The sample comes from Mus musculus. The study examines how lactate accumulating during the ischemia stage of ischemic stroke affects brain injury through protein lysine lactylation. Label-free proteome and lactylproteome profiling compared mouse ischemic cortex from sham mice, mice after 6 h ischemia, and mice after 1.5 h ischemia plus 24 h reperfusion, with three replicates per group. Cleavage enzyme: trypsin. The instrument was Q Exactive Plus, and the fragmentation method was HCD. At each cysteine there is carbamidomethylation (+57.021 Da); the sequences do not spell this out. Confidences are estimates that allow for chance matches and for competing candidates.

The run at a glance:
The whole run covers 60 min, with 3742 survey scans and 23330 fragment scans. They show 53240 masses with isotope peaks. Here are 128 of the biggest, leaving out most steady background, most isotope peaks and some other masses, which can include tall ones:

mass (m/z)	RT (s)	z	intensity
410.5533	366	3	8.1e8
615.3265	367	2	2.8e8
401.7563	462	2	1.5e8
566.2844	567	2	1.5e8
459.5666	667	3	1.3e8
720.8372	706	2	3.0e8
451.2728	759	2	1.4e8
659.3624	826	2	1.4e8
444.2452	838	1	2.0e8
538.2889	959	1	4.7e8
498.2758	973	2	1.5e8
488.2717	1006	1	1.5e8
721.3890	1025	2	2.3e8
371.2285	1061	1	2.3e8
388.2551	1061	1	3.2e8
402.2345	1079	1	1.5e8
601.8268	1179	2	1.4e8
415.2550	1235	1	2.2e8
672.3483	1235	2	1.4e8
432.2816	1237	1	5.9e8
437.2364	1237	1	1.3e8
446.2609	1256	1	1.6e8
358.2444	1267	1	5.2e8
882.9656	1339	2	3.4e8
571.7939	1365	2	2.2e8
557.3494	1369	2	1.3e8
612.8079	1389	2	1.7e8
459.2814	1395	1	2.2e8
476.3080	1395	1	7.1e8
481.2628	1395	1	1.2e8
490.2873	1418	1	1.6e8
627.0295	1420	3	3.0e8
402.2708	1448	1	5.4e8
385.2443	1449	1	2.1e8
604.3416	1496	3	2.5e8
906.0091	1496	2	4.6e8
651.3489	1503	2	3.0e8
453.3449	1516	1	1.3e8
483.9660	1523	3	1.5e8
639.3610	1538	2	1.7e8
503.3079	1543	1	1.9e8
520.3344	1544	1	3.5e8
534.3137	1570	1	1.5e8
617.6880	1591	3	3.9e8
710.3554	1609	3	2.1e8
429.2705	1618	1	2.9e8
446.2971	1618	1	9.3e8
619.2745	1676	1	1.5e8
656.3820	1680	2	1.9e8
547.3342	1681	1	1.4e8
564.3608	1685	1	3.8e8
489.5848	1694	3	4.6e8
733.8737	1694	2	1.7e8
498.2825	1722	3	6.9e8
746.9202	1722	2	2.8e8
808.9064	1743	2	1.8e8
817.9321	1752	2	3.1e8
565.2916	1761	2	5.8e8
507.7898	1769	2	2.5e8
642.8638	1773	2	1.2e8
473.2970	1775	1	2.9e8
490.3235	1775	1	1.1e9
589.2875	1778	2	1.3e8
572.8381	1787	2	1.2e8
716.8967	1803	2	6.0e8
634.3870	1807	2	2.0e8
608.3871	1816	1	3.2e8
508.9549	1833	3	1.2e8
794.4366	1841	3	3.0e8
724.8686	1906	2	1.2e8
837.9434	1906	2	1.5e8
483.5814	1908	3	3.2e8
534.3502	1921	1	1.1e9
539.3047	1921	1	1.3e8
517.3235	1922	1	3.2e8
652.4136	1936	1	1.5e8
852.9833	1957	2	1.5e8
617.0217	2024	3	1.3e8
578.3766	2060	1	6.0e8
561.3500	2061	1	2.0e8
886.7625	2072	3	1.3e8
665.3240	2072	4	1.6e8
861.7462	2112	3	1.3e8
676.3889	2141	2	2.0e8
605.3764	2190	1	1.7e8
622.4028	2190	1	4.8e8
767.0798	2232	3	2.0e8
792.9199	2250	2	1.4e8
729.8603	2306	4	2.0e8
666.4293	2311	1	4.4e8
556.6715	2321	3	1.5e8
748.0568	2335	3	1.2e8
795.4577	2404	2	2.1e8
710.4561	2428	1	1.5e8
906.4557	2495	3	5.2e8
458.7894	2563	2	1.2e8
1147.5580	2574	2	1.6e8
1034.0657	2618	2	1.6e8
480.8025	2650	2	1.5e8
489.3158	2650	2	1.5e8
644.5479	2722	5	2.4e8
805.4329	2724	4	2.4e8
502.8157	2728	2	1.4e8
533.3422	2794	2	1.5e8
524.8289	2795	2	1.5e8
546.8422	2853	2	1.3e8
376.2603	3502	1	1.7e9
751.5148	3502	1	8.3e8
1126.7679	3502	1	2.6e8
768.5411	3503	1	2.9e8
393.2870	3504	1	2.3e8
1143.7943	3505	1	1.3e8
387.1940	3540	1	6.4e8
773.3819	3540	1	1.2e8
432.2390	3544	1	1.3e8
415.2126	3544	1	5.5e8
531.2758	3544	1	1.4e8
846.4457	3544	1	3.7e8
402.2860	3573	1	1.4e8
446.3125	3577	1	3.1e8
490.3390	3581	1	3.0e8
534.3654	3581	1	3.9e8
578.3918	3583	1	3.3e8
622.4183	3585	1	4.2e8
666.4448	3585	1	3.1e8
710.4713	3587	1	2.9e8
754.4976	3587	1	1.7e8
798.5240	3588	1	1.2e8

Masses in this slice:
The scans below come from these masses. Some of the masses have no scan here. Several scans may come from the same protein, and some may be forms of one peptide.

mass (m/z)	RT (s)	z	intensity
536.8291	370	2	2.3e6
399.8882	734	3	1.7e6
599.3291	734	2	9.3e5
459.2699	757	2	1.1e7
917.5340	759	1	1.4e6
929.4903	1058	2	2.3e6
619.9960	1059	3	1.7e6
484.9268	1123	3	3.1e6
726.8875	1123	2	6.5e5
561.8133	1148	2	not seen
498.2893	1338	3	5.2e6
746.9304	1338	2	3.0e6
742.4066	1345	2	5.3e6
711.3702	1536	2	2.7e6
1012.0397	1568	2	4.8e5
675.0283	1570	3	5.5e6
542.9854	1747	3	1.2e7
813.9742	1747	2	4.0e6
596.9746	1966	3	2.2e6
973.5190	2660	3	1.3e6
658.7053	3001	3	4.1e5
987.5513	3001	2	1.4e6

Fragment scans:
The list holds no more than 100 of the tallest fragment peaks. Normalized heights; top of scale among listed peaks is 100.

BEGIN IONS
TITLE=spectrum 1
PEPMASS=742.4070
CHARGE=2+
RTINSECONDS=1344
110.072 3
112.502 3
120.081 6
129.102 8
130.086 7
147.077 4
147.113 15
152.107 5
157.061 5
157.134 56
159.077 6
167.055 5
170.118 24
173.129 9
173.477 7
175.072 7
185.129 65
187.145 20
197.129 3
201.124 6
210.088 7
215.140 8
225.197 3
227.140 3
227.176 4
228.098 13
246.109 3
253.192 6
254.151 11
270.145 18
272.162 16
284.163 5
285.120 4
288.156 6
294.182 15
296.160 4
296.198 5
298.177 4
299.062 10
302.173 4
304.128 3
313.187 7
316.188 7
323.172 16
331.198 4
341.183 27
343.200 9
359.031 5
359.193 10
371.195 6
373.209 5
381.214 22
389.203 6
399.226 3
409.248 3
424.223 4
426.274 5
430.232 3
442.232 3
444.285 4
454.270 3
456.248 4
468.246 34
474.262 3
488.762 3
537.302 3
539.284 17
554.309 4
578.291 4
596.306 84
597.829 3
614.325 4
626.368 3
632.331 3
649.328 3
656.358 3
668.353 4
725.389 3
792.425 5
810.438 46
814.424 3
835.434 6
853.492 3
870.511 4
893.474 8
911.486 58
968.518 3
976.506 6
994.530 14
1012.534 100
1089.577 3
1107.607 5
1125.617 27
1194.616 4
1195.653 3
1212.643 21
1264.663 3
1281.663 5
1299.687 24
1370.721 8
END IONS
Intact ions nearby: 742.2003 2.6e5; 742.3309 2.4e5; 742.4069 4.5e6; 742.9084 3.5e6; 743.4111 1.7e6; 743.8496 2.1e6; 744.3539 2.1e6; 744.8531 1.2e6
Fragment assignments:
mz,ion
120.08,Imm-F
129.10,y1-H2O
130.09,y1-NH3
147.08,internal-SS-CO
147.11,y1
157.06,internal-SS-H2O
157.13,a2
159.08,internal-AS
173.13,internal-SL-CO
175.07,internal-SS
185.13,b2
187.15,internal-LT-CO
197.13,internal-LT-H2O
201.12,internal-SL
215.14,internal-LT
228.10,internal-ASS-H2O
246.11,internal-ASS
254.15,b3-H2O
270.15,internal-SSL-H2O
272.16,b3
284.16,internal-SLT-H2O
288.16,internal-SSL
294.18,y2
298.18,internal-TK[hydroxyisobutyryl]-H2O
302.17,internal-SLT
316.19,internal-TK[hydroxyisobutyryl]
331.20,a4
341.18,b4-H2O
343.20,internal-K[hydroxyisobutyryl]GA
359.19,b4
373.21,internal-TK[hydroxyisobutyryl]G
381.21,y3
389.20,internal-SSLT
430.23,internal-K[hydroxyisobutyryl]GAS
454.27,b5-H2O
456.25,y8^2
468.25,y4
539.28,y5
554.31,y10-H2O^2
578.29,y6-H2O
596.31,y6
597.83,y11-H2O^2
656.36,b7-H2O
792.43,y7-H2O
810.44,y7
893.47,y8-H2O
911.49,y8
994.53,y9-H2O
1012.53,y9
1107.61,y10-H2O
1125.62,y10
1212.64,y11
1281.66,y12-H2O
1299.69,y12
1370.72,y13
Leading candidate: LASSLTTK[hydroxyisobutyryl]GASSFK [0.90]
Protein: Cytochrome b-c1 complex subunit 2, mitochondrial (Uqcrc2, Q9DB77)

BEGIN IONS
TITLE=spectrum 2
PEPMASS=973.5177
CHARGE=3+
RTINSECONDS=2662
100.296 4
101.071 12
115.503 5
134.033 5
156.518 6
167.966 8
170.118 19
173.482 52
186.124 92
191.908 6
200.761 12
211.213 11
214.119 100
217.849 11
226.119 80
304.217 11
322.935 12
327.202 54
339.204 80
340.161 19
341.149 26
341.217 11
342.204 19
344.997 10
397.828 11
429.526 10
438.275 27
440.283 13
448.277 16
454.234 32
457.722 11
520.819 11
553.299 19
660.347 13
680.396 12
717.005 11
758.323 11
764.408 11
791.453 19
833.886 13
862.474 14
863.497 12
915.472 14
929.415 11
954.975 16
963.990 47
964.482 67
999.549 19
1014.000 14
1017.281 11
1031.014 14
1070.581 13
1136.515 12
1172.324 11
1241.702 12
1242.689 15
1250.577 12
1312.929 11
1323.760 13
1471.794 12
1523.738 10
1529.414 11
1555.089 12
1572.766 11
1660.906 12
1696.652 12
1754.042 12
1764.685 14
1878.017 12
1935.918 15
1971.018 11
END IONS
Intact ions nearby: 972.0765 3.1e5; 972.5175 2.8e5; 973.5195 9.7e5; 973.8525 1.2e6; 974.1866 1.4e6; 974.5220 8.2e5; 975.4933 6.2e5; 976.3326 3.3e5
Fragment assignments:
mz,ion
101.07,Imm-Q
186.12,a2
214.12,b2
327.20,b3
339.20,internal-PQL
340.16,internal-PGGGA
341.15,internal-DPQ
341.22,internal-QLV
342.20,internal-LLD
440.28,b4
448.28,y3
454.23,internal-LDPQ
660.35,y5-H2O
791.45,y6
862.47,y7
915.47,y18^2
954.98,y19-H2O^2
963.99,y19^2
999.55,y8
1070.58,y9
1242.69,b13-H2O
Leading candidate: NVLLDPQLVPGGGASEMAVAHALTEKSK[hydroxyisobutyryl] [0.20] / NVLLDPQLVPGGGASEMAVAHALTEK[hydroxyisobutyryl]SK [0.15]
The site of the modification is ambiguous.
Protein: T-complex protein 1 subunit gamma (Cct3, P80318), if the peptide is right

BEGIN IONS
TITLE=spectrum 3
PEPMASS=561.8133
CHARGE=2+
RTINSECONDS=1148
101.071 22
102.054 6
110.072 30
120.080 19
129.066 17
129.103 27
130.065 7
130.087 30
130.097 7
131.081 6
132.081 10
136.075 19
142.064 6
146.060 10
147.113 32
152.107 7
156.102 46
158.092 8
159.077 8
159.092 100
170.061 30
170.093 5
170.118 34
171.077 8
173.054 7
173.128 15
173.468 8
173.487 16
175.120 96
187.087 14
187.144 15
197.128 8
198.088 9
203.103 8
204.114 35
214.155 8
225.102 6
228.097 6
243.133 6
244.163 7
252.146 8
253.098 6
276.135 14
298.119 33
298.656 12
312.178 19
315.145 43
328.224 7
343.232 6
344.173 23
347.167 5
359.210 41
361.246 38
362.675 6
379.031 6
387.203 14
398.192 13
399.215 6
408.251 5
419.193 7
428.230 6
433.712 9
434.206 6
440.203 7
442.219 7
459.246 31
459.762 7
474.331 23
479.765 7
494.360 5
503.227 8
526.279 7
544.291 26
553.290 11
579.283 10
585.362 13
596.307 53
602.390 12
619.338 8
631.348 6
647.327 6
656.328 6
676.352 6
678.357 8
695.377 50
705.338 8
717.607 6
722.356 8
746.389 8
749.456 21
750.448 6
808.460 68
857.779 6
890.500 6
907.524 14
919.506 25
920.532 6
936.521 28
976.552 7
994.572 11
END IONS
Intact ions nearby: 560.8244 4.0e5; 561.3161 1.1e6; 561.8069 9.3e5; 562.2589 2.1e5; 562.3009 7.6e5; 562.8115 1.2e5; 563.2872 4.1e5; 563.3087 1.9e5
Fragment assignments:
mz,ion
101.07,a2
120.08,Imm-F
129.07,b2
129.10,y1-H2O
130.09,y1-NH3
147.11,y1
198.09,b3-H2O
361.25,y2
474.33,y3
503.23,b6-H2O
585.36,y4-NH3
602.39,y4
749.46,y5
890.50,y7-NH3
907.52,y7
976.55,y8-H2O
994.57,y8
Leading candidate: GASGTFQLK[hydroxyisobutyryl]K [0.90]
Protein: Heterochromatin protein 1-binding protein 3 (Hp1bp3, Q3TEA8)

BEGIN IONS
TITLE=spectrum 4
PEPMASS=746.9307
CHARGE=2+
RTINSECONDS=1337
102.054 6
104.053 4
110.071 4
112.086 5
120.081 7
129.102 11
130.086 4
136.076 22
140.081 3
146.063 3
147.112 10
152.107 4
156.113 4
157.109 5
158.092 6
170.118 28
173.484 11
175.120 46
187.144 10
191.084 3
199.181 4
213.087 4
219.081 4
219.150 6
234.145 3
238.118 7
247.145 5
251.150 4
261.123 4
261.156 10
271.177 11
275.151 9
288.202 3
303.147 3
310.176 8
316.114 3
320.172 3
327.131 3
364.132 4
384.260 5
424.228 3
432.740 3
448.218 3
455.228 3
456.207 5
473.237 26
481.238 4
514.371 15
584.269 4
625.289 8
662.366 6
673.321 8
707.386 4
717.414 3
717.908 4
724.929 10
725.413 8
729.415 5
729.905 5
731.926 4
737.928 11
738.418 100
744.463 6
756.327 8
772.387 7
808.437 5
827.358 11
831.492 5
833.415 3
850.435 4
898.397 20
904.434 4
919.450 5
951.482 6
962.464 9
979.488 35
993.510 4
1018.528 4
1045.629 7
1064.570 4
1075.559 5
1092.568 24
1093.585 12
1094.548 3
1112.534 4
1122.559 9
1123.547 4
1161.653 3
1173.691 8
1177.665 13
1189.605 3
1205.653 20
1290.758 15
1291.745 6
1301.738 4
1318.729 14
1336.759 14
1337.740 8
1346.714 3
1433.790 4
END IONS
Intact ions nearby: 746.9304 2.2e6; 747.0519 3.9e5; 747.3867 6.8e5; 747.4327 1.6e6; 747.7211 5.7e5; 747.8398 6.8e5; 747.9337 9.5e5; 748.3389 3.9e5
Fragment assignments:
mz,ion
102.05,Imm-E
112.09,Imm-R-NH3
136.08,Imm-Y
157.11,y1-H2O
158.09,y1-NH3
175.12,y1
271.18,y2-NH3
288.20,y2
303.15,b2-NH3
320.17,b2
384.26,y3-NH3
481.24,b7-H2O^2
514.37,y4
662.37,b4
737.93,p-H2O^2
738.42,p-NH3^2
744.46,y6
831.49,y7
833.42,b6-NH3
850.44,b6
962.46,b7-NH3
979.49,b7
1045.63,y8
1064.57,a8
1075.56,b8-NH3
1092.57,b8
1173.69,y9
1177.67,a9
1205.65,b9
1318.73,b10
1336.76,y10
Leading candidate: RYQK[hydroxyisobutyryl]STELLIR [0.90]
Protein: Histone H3.3 (H3-3a, P84244) (or a close relative)

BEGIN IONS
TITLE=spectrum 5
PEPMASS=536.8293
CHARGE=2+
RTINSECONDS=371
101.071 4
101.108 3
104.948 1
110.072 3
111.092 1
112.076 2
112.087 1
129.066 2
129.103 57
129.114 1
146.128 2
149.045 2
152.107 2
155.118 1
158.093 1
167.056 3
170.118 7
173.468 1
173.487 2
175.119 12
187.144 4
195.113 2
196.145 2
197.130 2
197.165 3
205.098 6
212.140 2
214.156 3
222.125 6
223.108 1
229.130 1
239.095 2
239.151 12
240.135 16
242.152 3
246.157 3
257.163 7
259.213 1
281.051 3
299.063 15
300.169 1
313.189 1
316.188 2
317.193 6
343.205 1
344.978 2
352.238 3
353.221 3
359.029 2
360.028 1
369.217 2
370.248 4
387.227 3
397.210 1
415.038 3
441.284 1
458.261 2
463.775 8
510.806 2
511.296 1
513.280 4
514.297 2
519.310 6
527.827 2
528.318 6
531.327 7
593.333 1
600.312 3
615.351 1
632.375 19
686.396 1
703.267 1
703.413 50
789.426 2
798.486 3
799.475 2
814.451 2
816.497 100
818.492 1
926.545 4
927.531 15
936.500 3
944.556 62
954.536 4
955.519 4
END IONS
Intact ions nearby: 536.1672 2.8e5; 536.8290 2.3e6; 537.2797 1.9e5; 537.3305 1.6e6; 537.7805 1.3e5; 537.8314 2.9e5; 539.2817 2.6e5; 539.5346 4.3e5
Fragment assignments:
mz,ion
101.07,Imm-Q
101.11,a1
112.09,Imm-R-NH3
129.11,Imm-R
158.09,y1-NH3
175.12,y1
212.14,b4-H2O^2
214.16,internal-QL-CO
229.13,y2-NH3
239.15,b2-H2O
240.14,b2-NH3
242.15,internal-QL
246.16,y2
257.16,b2
300.17,y3-NH3
313.19,internal-QLA
316.19,internal-TK[hydroxyisobutyryl]
317.19,y3
343.21,y6-H2O^2
352.24,b3-H2O
353.22,b3-NH3
369.22,internal-ATK[hydroxyisobutyryl]-H2O
370.25,b3
387.23,internal-ATK[hydroxyisobutyryl]
441.28,b4
458.26,internal-ATK[hydroxyisobutyryl]A
463.78,y8-H2O^2
514.30,y4-NH3
527.83,p-H2O^2
528.32,p-NH3^2
531.33,y4
615.35,y5-NH3
632.38,y5
703.41,y6
798.49,y7-H2O
799.48,y7-NH3
816.50,y7
926.55,y8-H2O
927.53,y8-NH3
944.56,y8
Leading candidate: KQLATK[hydroxyisobutyryl]AAR [0.90]
Protein: Histone H3.3 (H3-3a, P84244) (or a close relative)

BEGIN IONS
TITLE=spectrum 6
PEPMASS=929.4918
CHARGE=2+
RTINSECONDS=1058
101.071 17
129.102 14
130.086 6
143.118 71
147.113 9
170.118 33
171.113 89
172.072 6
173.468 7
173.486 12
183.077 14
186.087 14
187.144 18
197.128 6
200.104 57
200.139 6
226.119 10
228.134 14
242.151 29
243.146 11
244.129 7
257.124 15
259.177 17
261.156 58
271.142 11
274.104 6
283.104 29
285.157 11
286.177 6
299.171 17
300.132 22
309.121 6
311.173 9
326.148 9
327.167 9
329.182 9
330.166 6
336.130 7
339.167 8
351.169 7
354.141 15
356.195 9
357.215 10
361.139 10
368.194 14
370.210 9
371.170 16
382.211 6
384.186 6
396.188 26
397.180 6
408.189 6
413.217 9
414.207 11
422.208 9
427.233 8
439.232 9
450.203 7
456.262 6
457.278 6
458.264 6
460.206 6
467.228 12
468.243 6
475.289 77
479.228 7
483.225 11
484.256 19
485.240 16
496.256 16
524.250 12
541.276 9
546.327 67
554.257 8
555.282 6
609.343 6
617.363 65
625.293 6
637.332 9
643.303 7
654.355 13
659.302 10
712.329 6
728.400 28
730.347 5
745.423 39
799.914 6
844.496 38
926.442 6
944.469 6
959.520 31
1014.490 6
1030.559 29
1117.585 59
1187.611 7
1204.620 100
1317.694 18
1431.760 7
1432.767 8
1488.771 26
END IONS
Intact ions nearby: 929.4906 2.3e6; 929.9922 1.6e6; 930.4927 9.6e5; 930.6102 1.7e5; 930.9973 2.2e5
Fragment assignments:
mz,ion
101.07,Imm-Q
129.10,y1-H2O
130.09,y1-NH3
143.12,a2
147.11,y1
171.11,b2
172.07,internal-GN
186.09,internal-QG
200.10,internal-AQ
200.14,internal-NL-CO
228.13,internal-NL
242.15,b3
243.15,y2-H2O
244.13,y2-NH3
257.12,internal-AQG
261.16,y2
271.14,internal-QAA
274.10,internal-SAD
285.16,internal-GNL
286.18,internal-AK[hydroxyisobutyryl]
299.17,internal-VAQ
300.13,internal-QGN
329.18,internal-K[hydroxyisobutyryl]N
356.20,internal-VAQG
357.22,internal-AAK[hydroxyisobutyryl]
361.14,internal-SSAD
370.21,b4
371.17,internal-AQGN
413.22,internal-QGNL
427.23,b5
457.28,y3-H2O
458.26,y3-NH3
475.29,y3
524.25,b6-NH3
541.28,b6
546.33,y4
617.36,y5
637.33,b7-NH3
654.36,b7
728.40,y6-NH3
745.42,y6
799.91,y15-H2O^2
844.50,y7
959.52,y8
1014.49,b11
1030.56,y9
1117.59,y10
1204.62,y11
1317.69,y12
1431.76,y13
1432.77,y13 13C
1488.77,y14
Leading candidate: AVAQGNLSSADVQAAK[hydroxyisobutyryl]NK [0.90]
Protein: Cytochrome b-c1 complex subunit 2, mitochondrial (Uqcrc2, Q9DB77)

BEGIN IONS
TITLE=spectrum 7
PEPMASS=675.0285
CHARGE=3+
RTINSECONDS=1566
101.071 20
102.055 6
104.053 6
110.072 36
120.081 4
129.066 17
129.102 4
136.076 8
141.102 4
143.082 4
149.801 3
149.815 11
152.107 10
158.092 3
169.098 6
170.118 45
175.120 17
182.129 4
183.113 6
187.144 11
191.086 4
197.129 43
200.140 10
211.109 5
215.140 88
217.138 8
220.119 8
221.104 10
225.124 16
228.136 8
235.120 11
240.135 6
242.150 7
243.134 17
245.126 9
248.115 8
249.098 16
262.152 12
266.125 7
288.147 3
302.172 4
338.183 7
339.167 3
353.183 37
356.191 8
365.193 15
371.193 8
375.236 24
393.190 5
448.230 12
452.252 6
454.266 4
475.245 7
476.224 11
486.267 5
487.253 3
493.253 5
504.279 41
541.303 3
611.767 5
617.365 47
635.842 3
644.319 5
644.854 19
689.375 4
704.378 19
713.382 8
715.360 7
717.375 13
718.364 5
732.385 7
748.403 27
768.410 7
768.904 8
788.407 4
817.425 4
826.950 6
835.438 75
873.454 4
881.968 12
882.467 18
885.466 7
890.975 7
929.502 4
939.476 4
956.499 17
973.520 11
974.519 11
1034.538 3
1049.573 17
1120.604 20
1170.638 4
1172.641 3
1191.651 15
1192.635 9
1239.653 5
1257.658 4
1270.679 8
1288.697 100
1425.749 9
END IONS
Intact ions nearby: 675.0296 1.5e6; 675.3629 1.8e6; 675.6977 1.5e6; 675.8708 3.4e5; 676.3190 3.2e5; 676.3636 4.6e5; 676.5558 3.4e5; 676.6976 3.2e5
Fragment assignments:
mz,ion
101.07,Imm-Q
102.06,a1
104.05,Imm-M
110.07,Imm-H
141.10,internal-PA-CO
143.08,internal-AA
158.09,y1-NH3
169.10,internal-PA
175.12,y1
200.14,internal-QV-CO
215.14,a2
225.12,b2-H2O
228.14,internal-QV
235.12,internal-HP
240.14,internal-PAA
242.15,internal-IQ
243.13,b2
245.13,y2-NH3
262.15,y2
266.13,internal-QH
302.17,internal-K[hydroxyisobutyryl]S
353.18,b3-H2O
356.19,internal-QVQ
365.19,internal-VQH
371.19,b3
375.24,y3
452.25,b4-H2O
454.27,internal-PAAK[hydroxyisobutyryl]
486.27,y4-H2O
487.25,y4-NH3
493.25,internal-QVQH
504.28,y4
541.30,internal-PAAK[hydroxyisobutyryl]S
617.37,y5
635.84,y11-H2O^2
644.85,y11^2
704.38,y12-H2O^2
713.38,y12^2
717.38,b6-H2O
748.40,y6
768.41,y13-H2O^2
768.90,y13-NH3^2
817.43,y7-H2O
826.95,y14^2
835.44,y7
881.97,y15-H2O^2
882.47,y15-NH3^2
885.47,b8-H2O
890.98,y15^2
956.50,b9-H2O
974.52,b9
1049.57,y8
1120.60,y9
1170.64,b10-H2O
1191.65,y10
1257.66,b11-H2O
1270.68,y11-H2O
1288.70,y11
1425.75,y12
Leading candidate: EIQVQHPAAK[hydroxyisobutyryl]SMIEISR [0.90]
Protein: T-complex protein 1 subunit gamma (Cct3, P80318)

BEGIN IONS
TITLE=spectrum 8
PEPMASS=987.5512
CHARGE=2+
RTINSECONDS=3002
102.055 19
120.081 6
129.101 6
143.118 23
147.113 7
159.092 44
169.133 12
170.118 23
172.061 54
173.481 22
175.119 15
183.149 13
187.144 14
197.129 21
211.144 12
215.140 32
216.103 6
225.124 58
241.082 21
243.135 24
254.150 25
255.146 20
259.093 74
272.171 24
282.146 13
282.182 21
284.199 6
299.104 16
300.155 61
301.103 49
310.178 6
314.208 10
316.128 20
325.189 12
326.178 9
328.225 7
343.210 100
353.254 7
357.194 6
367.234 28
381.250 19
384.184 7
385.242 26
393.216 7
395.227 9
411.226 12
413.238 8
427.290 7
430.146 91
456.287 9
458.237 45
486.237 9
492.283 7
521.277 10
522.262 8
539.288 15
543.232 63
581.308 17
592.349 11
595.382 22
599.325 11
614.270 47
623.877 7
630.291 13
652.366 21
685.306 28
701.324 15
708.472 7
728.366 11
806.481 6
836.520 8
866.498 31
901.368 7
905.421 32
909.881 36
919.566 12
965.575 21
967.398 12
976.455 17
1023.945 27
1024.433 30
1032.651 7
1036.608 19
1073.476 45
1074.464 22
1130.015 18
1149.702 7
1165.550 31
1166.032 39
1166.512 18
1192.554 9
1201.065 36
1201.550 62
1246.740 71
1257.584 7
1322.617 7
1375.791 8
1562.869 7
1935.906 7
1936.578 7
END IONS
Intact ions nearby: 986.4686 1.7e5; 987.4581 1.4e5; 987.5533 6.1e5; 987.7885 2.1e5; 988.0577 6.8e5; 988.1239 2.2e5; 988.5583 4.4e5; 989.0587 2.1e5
Fragment assignments:
mz,ion
102.06,a1
129.10,y1-H2O
147.11,y1
159.09,Imm-W
215.14,a2
225.12,b2-H2O
243.14,b2
282.15,b3-H2O
282.18,internal-PLA
284.20,internal-LGI
300.16,b3
310.18,y2
357.19,internal-GIW
381.25,internal-PLAV
393.22,y3-H2O
395.23,b4-H2O
411.23,y3
413.24,b4
456.29,internal-K[hydroxyisobutyryl]LQ
486.24,internal-GIWE
521.28,y4-H2O
522.26,y4-NH3
539.29,y4
581.31,b5-H2O
595.38,internal-PLAVK[hydroxyisobutyryl]
599.33,b5
623.88,y10^2
652.37,y5
708.47,internal-PLAVK[hydroxyisobutyryl]L
728.37,b6
866.50,y6
965.58,y7
1036.61,y8
1149.70,y9
1246.74,y10
1375.79,y11
Leading candidate: ELGIWEPLAVK[hydroxyisobutyryl]LQTYK [0.90]
Protein: T-complex protein 1 subunit gamma (Cct3, P80318)

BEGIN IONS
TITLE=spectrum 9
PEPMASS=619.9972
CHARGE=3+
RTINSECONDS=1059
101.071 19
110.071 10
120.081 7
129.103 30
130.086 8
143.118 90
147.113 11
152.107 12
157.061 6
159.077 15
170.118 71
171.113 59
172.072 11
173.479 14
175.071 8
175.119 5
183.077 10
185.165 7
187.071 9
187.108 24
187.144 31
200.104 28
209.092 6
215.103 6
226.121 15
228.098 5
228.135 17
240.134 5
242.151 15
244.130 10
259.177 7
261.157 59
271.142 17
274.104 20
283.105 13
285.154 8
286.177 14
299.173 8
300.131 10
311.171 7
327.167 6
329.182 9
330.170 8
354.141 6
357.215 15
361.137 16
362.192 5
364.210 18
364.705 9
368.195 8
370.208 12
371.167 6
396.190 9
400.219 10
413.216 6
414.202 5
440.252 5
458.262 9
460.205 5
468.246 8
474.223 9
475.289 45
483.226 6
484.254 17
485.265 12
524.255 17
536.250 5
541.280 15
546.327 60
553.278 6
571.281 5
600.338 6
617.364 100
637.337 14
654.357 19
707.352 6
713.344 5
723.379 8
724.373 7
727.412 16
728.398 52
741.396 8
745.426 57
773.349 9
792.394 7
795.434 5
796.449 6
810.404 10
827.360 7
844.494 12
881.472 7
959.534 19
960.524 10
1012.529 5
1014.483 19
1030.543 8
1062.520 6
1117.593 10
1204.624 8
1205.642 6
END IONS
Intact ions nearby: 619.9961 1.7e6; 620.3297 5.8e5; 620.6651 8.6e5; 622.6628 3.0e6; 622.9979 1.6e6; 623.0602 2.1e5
The same neutral mass as scan 6, at another charge and at about the same time. Recurring here: scan 6's y4, y5, y6, y7, y8, y9, y10 and y11.
Fragment assignments:
mz,ion
101.07,Imm-Q
129.10,y1-H2O
130.09,y1-NH3
143.12,a2
147.11,y1
157.06,internal-SS-H2O
159.08,internal-SA
171.11,b2
172.07,internal-GN
175.07,internal-SS
187.07,internal-AD
187.11,internal-DV-CO
200.10,internal-AQ
215.10,internal-DV
228.14,internal-NL
242.15,b3
244.13,y2-NH3
261.16,y2
271.14,internal-QAA
274.10,internal-SAD
285.15,internal-GNL
286.18,internal-AK[hydroxyisobutyryl]
299.17,internal-VAQ
300.13,internal-QGN
329.18,internal-K[hydroxyisobutyryl]N
357.22,internal-AAK[hydroxyisobutyryl]
361.14,internal-SSAD
364.71,y6-NH3^2
370.21,b4
371.17,internal-AQGN
400.22,internal-AK[hydroxyisobutyryl]N
413.22,internal-QGNL
414.20,internal-ADVQ
458.26,y3-NH3
475.29,y3
524.26,b6-NH3
541.28,b6
546.33,y4
600.34,y5-NH3
617.36,y5
637.34,b7-NH3
654.36,b7
723.38,b8-H2O
724.37,b8-NH3
728.40,y6-NH3
741.40,b8
745.43,y6
810.40,b9-H2O
844.49,y7
959.53,y8
1012.53,y9-H2O
1014.48,b11
1030.54,y9
1117.59,y10
1204.62,y11
Leading candidate: AVAQGNLSSADVQAAK[hydroxyisobutyryl]NK [0.90]
Protein: Cytochrome b-c1 complex subunit 2, mitochondrial (Uqcrc2, Q9DB77)

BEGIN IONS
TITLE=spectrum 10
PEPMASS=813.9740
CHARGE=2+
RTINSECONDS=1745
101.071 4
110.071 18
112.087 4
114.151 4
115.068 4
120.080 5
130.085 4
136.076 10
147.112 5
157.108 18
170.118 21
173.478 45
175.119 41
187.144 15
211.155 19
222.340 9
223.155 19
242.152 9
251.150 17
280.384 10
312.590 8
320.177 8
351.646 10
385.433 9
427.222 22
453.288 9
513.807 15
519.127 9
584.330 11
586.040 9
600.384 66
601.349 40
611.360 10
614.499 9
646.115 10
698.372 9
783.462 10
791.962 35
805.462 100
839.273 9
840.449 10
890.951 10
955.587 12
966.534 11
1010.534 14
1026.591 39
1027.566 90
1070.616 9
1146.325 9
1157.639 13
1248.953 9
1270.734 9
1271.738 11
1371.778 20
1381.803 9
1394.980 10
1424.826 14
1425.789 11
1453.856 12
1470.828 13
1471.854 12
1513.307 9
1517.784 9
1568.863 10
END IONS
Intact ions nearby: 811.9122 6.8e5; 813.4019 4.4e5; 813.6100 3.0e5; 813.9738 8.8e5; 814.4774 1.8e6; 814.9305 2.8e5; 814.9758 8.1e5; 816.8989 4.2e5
Fragment assignments:
mz,ion
101.07,Imm-Q
112.09,Imm-R-NH3
157.11,y1-H2O
175.12,y1
242.15,internal-IQ
427.22,internal-PK[hydroxyisobutyryl]D
453.29,b4-NH3
513.81,y8^2
584.33,b5-NH3
600.38,y5
601.35,b5
698.37,y6-NH3
805.46,p-NH3^2
1010.53,b8-NH3
1026.59,y8
1027.57,b8
1157.64,y9
1270.73,y10
1271.74,y10 13C
1371.78,y11
1381.80,b11
1470.83,y12
Leading candidate: RVTIMPK[hydroxyisobutyryl]DIQLAR [0.85]
Protein: Histone H3.3 (H3-3a, P84244) (or a close relative)

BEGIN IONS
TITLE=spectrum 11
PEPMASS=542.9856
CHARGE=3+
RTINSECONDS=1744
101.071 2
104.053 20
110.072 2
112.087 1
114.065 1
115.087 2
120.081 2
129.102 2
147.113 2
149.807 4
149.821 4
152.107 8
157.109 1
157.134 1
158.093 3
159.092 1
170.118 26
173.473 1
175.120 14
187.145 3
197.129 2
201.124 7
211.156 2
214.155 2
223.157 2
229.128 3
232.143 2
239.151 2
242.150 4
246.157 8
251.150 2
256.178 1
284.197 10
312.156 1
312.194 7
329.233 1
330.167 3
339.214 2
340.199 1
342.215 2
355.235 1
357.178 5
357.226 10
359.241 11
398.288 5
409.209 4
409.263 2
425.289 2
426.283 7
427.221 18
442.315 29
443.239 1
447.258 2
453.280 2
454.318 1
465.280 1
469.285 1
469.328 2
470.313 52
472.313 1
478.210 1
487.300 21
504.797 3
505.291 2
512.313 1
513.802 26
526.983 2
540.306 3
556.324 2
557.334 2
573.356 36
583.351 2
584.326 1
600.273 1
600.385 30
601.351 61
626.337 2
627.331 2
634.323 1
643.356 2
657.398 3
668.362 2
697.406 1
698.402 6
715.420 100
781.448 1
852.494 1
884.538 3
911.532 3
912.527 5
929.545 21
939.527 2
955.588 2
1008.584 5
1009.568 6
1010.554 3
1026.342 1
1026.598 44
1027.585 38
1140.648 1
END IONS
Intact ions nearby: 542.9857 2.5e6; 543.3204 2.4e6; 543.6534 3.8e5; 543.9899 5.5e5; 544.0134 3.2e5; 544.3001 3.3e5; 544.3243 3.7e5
Same neutral mass as scan 10, at another charge and at about the same time. The peaks in common include scan 10's b5, y1, y5, y8 and y8^2.
Fragment assignments:
mz,ion
101.07,Imm-Q
104.05,Imm-M
112.09,Imm-R-NH3
157.11,y1-H2O
158.09,y1-NH3
175.12,y1
201.12,internal-VT
214.16,internal-IQ-CO
229.13,y2-NH3
239.15,b2-NH3
242.15,internal-IQ
246.16,y2
256.18,b2
284.20,internal-PK[hydroxyisobutyryl]-CO
312.19,internal-PK[hydroxyisobutyryl]
329.23,a3
330.17,internal-K[hydroxyisobutyryl]D
339.21,b3-H2O
340.20,b3-NH3
342.22,y3-NH3
355.24,internal-IQL
357.18,internal-DIQ
357.23,b3
359.24,y3
427.22,internal-PK[hydroxyisobutyryl]D
442.32,a4
453.28,b4-NH3
465.28,y7^2
470.31,b4
487.30,y4
504.80,y8-H2O^2
505.29,y8-NH3^2
513.80,y8^2
540.31,internal-PK[hydroxyisobutyryl]DI
573.36,a5
584.33,b5-NH3
600.39,y5
601.35,b5
668.36,internal-PK[hydroxyisobutyryl]DIQ
697.41,y6-H2O
698.40,b6
781.45,internal-PK[hydroxyisobutyryl]DIQL
911.53,y7-H2O
929.55,y7
1008.58,y8-H2O
1026.60,y8
1140.65,b9
Leading candidate: RVTIMPK[hydroxyisobutyryl]DIQLAR [0.90]
Protein: Histone H3.3 (H3-3a, P84244) (or a close relative)

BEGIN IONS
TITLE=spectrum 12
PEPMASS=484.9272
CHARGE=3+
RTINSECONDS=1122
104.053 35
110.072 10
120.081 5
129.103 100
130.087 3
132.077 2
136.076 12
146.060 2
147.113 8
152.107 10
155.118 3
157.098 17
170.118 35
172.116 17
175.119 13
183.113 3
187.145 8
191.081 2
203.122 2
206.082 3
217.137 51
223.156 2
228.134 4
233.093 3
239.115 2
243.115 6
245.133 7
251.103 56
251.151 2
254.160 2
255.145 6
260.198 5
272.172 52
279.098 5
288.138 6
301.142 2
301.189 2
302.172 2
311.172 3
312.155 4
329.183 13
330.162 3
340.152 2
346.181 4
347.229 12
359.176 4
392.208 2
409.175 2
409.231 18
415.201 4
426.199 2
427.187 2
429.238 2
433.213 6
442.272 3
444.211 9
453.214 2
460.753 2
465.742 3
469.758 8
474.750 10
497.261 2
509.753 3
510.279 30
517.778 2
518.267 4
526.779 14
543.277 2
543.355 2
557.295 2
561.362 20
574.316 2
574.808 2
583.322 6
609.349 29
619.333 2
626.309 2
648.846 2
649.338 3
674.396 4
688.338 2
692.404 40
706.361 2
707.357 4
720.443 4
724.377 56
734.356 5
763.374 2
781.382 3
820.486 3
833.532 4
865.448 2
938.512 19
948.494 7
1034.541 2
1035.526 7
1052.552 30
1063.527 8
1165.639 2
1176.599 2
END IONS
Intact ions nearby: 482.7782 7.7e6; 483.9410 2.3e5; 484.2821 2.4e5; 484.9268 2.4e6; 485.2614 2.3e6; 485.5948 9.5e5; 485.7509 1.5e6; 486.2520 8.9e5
Fragment assignments:
mz,ion
104.05,Imm-M
110.07,Imm-H
129.10,a2
157.10,b2
175.12,y1
217.14,internal-MI-CO
228.13,internal-IN
239.12,internal-TH
245.13,internal-MI
254.16,y2-H2O
255.15,y2-NH3
272.17,y2
288.14,b3
301.19,internal-NK[hydroxyisobutyryl]-CO
329.18,internal-NK[hydroxyisobutyryl]
359.18,internal-MIN
392.21,y3-NH3
409.23,y3
429.24,internal-K[hydroxyisobutyryl]DV
444.21,internal-NK[hydroxyisobutyryl]D
453.21,internal-DVTH
460.75,y7-H2O^2
469.76,y7^2
497.26,b5-H2O
510.28,y4
517.78,y8-H2O^2
518.27,y8-NH3^2
526.78,y8^2
543.28,internal-NK[hydroxyisobutyryl]DV
557.30,internal-INK[hydroxyisobutyryl]D
574.32,y9-H2O^2
574.81,y9-NH3^2
583.32,y9^2
609.35,y5
648.85,y10^2
706.36,y6-H2O
724.38,y6
938.51,y7
1034.54,y8-H2O
1035.53,y8-NH3
1052.55,y8
1165.64,y9
Leading candidate: GVMINK[hydroxyisobutyryl]DVTHPR [0.90]
Protein: T-complex protein 1 subunit gamma (Cct3, P80318)

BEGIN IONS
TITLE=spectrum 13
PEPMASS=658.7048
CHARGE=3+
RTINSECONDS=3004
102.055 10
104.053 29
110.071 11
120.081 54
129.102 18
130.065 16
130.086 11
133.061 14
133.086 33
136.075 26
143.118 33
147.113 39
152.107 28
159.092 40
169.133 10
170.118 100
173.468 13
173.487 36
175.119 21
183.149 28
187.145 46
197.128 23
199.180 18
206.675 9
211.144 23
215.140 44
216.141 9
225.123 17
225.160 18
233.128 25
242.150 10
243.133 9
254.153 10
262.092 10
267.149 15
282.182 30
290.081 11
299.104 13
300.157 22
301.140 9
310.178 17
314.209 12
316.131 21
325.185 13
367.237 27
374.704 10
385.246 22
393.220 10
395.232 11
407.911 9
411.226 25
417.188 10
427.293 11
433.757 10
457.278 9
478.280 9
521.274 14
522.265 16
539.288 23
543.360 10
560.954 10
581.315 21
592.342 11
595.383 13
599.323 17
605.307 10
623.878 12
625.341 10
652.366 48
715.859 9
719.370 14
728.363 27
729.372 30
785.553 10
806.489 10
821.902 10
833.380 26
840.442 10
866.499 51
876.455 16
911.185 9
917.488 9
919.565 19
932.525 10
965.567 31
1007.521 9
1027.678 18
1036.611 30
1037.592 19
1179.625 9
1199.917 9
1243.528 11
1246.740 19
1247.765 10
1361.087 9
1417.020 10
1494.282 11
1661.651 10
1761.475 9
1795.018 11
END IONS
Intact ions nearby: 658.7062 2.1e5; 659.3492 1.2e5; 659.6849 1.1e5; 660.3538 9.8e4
Same neutral mass as scan 8, in a different charge state and at about the same time. Recurring here: scan 8's y3, y4, y5, y6, y7, y8, y10 and y10^2.
Fragment assignments:
mz,ion
102.06,a1
129.10,y1-H2O
130.09,y1-NH3
136.08,Imm-Y
147.11,y1
159.09,Imm-W
215.14,a2
216.14,a2 13C
225.12,b2-H2O
243.13,b2
282.18,internal-PLA
300.16,b3
310.18,y2
385.25,internal-AVK[hydroxyisobutyryl]
393.22,y3-H2O
395.23,b4-H2O
411.23,y3
427.29,internal-VK[hydroxyisobutyryl]L
433.76,y6^2
521.27,y4-H2O
522.27,y4-NH3
539.29,y4
581.32,b5-H2O
595.38,internal-PLAVK[hydroxyisobutyryl]
599.32,b5
623.88,y10^2
652.37,y5
728.36,b6
866.50,y6
965.57,y7
1036.61,y8
1246.74,y10
Leading candidate: ELGIWEPLAVK[hydroxyisobutyryl]LQTYK [0.90]
Protein: T-complex protein 1 subunit gamma (Cct3, P80318)

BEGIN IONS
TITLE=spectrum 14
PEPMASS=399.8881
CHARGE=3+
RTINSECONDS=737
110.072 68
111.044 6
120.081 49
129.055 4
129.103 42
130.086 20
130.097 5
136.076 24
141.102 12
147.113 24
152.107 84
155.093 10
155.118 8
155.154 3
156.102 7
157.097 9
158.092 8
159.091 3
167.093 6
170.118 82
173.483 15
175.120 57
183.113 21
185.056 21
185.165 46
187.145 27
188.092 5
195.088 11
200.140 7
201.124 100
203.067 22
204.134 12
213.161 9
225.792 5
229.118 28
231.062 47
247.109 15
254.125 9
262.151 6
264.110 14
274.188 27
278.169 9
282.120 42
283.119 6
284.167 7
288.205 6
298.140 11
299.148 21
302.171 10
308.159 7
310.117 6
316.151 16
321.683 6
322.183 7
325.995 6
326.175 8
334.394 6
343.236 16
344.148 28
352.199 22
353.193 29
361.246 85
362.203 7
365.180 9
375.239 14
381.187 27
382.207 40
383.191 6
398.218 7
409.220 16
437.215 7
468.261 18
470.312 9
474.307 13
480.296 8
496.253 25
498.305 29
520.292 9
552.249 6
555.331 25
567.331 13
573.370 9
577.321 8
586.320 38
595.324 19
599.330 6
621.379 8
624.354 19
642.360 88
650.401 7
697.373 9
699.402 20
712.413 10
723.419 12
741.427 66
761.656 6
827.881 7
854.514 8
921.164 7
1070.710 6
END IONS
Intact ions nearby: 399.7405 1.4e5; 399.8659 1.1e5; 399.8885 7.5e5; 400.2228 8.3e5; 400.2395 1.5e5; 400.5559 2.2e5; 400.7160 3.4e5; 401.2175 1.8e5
Fragment assignments:
mz,ion
110.07,Imm-H
129.10,y1-H2O
130.09,y1-NH3
147.11,y1
201.12,a2
229.12,b2
264.11,internal-SGH-H2O
278.17,y4^2
282.12,internal-SGH
316.15,a3
321.68,y5^2
343.24,y2-H2O
344.15,b3
361.25,y2
381.19,internal-VSGH
409.22,internal-GHK[hydroxyisobutyryl]
480.30,y3-H2O
496.25,internal-SGHK[hydroxyisobutyryl]
498.31,y3
555.33,y4
599.33,p^2
624.35,y5-H2O
642.36,y5
723.42,y6-H2O
741.43,y6
854.51,y7
Leading candidate: IDDIVSGHK[hydroxyisobutyryl]K [0.90]
Protein: T-complex protein 1 subunit gamma (Cct3, P80318)

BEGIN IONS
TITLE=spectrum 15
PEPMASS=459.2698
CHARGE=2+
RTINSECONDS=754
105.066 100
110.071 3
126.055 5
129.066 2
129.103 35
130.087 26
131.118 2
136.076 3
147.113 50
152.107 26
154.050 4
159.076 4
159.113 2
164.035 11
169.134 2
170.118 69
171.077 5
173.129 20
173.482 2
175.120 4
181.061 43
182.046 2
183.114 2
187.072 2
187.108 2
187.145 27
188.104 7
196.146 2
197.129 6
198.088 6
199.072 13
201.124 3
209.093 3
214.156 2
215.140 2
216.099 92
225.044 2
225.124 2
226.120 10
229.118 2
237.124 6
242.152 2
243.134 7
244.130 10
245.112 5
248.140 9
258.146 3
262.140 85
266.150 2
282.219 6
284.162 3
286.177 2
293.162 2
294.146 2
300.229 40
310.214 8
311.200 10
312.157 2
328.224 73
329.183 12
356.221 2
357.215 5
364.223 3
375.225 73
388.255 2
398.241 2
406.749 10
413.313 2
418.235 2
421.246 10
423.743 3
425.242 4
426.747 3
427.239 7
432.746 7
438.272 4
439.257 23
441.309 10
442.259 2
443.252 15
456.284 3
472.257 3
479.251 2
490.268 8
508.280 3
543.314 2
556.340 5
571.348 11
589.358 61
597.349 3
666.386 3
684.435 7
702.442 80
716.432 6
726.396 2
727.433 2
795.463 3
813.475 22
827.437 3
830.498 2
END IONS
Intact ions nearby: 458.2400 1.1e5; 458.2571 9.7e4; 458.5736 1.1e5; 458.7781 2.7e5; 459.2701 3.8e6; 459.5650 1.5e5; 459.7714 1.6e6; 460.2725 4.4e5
Fragment assignments:
mz,ion
129.10,y1-H2O
130.09,y1-NH3
147.11,y1
188.10,a2
198.09,b2-H2O
199.07,b2-NH3
201.12,internal-ID-CO
214.16,internal-QL-CO
216.10,b2
229.12,internal-ID
242.15,internal-QL
244.13,y2-H2O
245.11,y2-NH3
262.14,y2
286.18,y4-H2O^2
300.23,internal-LK[hydroxyisobutyryl]-CO
312.16,b3-NH3
328.22,internal-LK[hydroxyisobutyryl]
329.18,b3
357.22,y3-H2O
375.23,y3
406.75,y6-H2O^2
441.31,internal-LK[hydroxyisobutyryl]I
443.25,internal-K[hydroxyisobutyryl]ID
456.28,internal-QLK[hydroxyisobutyryl]
543.31,b4
556.34,internal-LK[hydroxyisobutyryl]ID
571.35,y4-H2O
589.36,y4
684.44,y5-H2O
702.44,y5
813.48,y6-NH3
830.50,y6
Leading candidate: SQLK[hydroxyisobutyryl]IDK [0.90]
Protein: Cytochrome b-c1 complex subunit 2, mitochondrial (Uqcrc2, Q9DB77)

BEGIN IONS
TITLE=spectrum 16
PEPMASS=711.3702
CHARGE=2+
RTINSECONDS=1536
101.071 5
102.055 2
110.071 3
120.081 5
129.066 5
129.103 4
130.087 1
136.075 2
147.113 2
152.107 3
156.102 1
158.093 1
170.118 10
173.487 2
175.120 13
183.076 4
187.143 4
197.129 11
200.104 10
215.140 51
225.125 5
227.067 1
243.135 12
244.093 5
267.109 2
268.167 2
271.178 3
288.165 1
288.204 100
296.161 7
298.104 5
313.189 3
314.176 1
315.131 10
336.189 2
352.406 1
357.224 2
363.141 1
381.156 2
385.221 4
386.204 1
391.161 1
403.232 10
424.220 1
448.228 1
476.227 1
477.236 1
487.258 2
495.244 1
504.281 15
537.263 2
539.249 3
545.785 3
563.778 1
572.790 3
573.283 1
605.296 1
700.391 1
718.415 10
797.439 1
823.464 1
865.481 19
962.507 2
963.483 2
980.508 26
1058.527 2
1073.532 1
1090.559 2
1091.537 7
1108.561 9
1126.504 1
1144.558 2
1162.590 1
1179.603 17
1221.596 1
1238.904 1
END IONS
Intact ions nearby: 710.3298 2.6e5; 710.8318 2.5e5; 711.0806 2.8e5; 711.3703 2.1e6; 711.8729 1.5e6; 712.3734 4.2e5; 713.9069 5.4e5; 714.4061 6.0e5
Fragment assignments:
mz,ion
101.07,Imm-Q
102.06,a1
120.08,Imm-F
158.09,y1-NH3
175.12,y1
200.10,internal-AQ
215.14,a2
225.13,b2-H2O
243.14,b2
244.09,internal-QD
271.18,y2-NH3
288.20,y2
296.16,b3-H2O
313.19,internal-IAQ
314.18,b3
315.13,internal-AQD
385.22,y3-H2O
386.20,y3-NH3
391.16,internal-QDF
403.23,y3
424.22,b4-H2O
477.24,internal-DFK[hydroxyisobutyryl]
487.26,y4-NH3
504.28,y4
539.25,b5-H2O
545.79,y8-H2O^2
605.30,internal-QDFK[hydroxyisobutyryl]
718.42,y5
865.48,y6
963.48,y7-NH3
980.51,y7
1090.56,y8-H2O
1091.54,y8-NH3
1108.56,y8
1179.60,y9
Leading candidate: EIAQDFK[hydroxyisobutyryl]TDLR [0.90]
Protein: Histone H3.3 (H3-3a, P84244) (or a close relative)

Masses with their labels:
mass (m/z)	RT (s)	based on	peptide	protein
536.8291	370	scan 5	KQLATK[hydroxyisobutyryl]AAR	H3-3a (or a close relative)
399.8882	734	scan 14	IDDIVSGHK[hydroxyisobutyryl]K	Cct3
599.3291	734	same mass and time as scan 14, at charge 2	IDDIVSGHK[hydroxyisobutyryl]K	Cct3
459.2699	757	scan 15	SQLK[hydroxyisobutyryl]IDK	Uqcrc2
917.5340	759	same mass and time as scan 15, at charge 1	SQLK[hydroxyisobutyryl]IDK	Uqcrc2
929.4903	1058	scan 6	AVAQGNLSSADVQAAK[hydroxyisobutyryl]NK	Uqcrc2
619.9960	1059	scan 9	AVAQGNLSSADVQAAK[hydroxyisobutyryl]NK	Uqcrc2
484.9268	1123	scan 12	GVMINK[hydroxyisobutyryl]DVTHPR	Cct3
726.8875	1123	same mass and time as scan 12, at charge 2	GVMINK[hydroxyisobutyryl]DVTHPR	Cct3
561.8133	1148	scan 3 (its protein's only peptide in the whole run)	GASGTFQLK[hydroxyisobutyryl]K	Hp1bp3 (rests on one peptide)
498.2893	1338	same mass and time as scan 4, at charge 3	RYQK[hydroxyisobutyryl]STELLIR	H3-3a (or a close relative)
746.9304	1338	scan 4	RYQK[hydroxyisobutyryl]STELLIR	H3-3a (or a close relative)
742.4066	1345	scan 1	LASSLTTK[hydroxyisobutyryl]GASSFK	Uqcrc2
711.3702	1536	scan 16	EIAQDFK[hydroxyisobutyryl]TDLR	H3-3a (or a close relative)
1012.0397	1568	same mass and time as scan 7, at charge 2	EIQVQHPAAK[hydroxyisobutyryl]SMIEISR	Cct3
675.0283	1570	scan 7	EIQVQHPAAK[hydroxyisobutyryl]SMIEISR	Cct3
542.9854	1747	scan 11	RVTIMPK[hydroxyisobutyryl]DIQLAR	H3-3a (or a close relative)
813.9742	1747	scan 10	RVTIMPK[hydroxyisobutyryl]DIQLAR	H3-3a (or a close relative)
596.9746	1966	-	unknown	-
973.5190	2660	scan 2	NVLLDPQLVPGGGASEMAVAHALTEKSK[hydroxyisobutyryl] (only a guess)	Cct3, if the peptide is right
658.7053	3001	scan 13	ELGIWEPLAVK[hydroxyisobutyryl]LQTYK	Cct3
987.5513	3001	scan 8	ELGIWEPLAVK[hydroxyisobutyryl]LQTYK	Cct3

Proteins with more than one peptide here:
- Scans 1, 6, 9 and 15: 3 peptides of Cytochrome b-c1 complex subunit 2, mitochondrial (Uqcrc2, Q9DB77). These scans cover residues 85-98, 156-162 and 360-377 of its 453 residues.
- Scans 4, 5, 10, 11 and 16: 4 peptides of Histone H3.3 (H3-3a, P84244). These scans cover residues 19-27, 54-64, 74-84 and 117-129 of its 136 residues. Each could also come from a close relative.
- Scans 7, 8, 12, 13 and 14: 4 peptides of T-complex protein 1 subunit gamma (Cct3, P80318). These scans cover residues 69-85, 217-228, 492-507 and 519-528 of its 545 residues. Scan 2 may belong here too.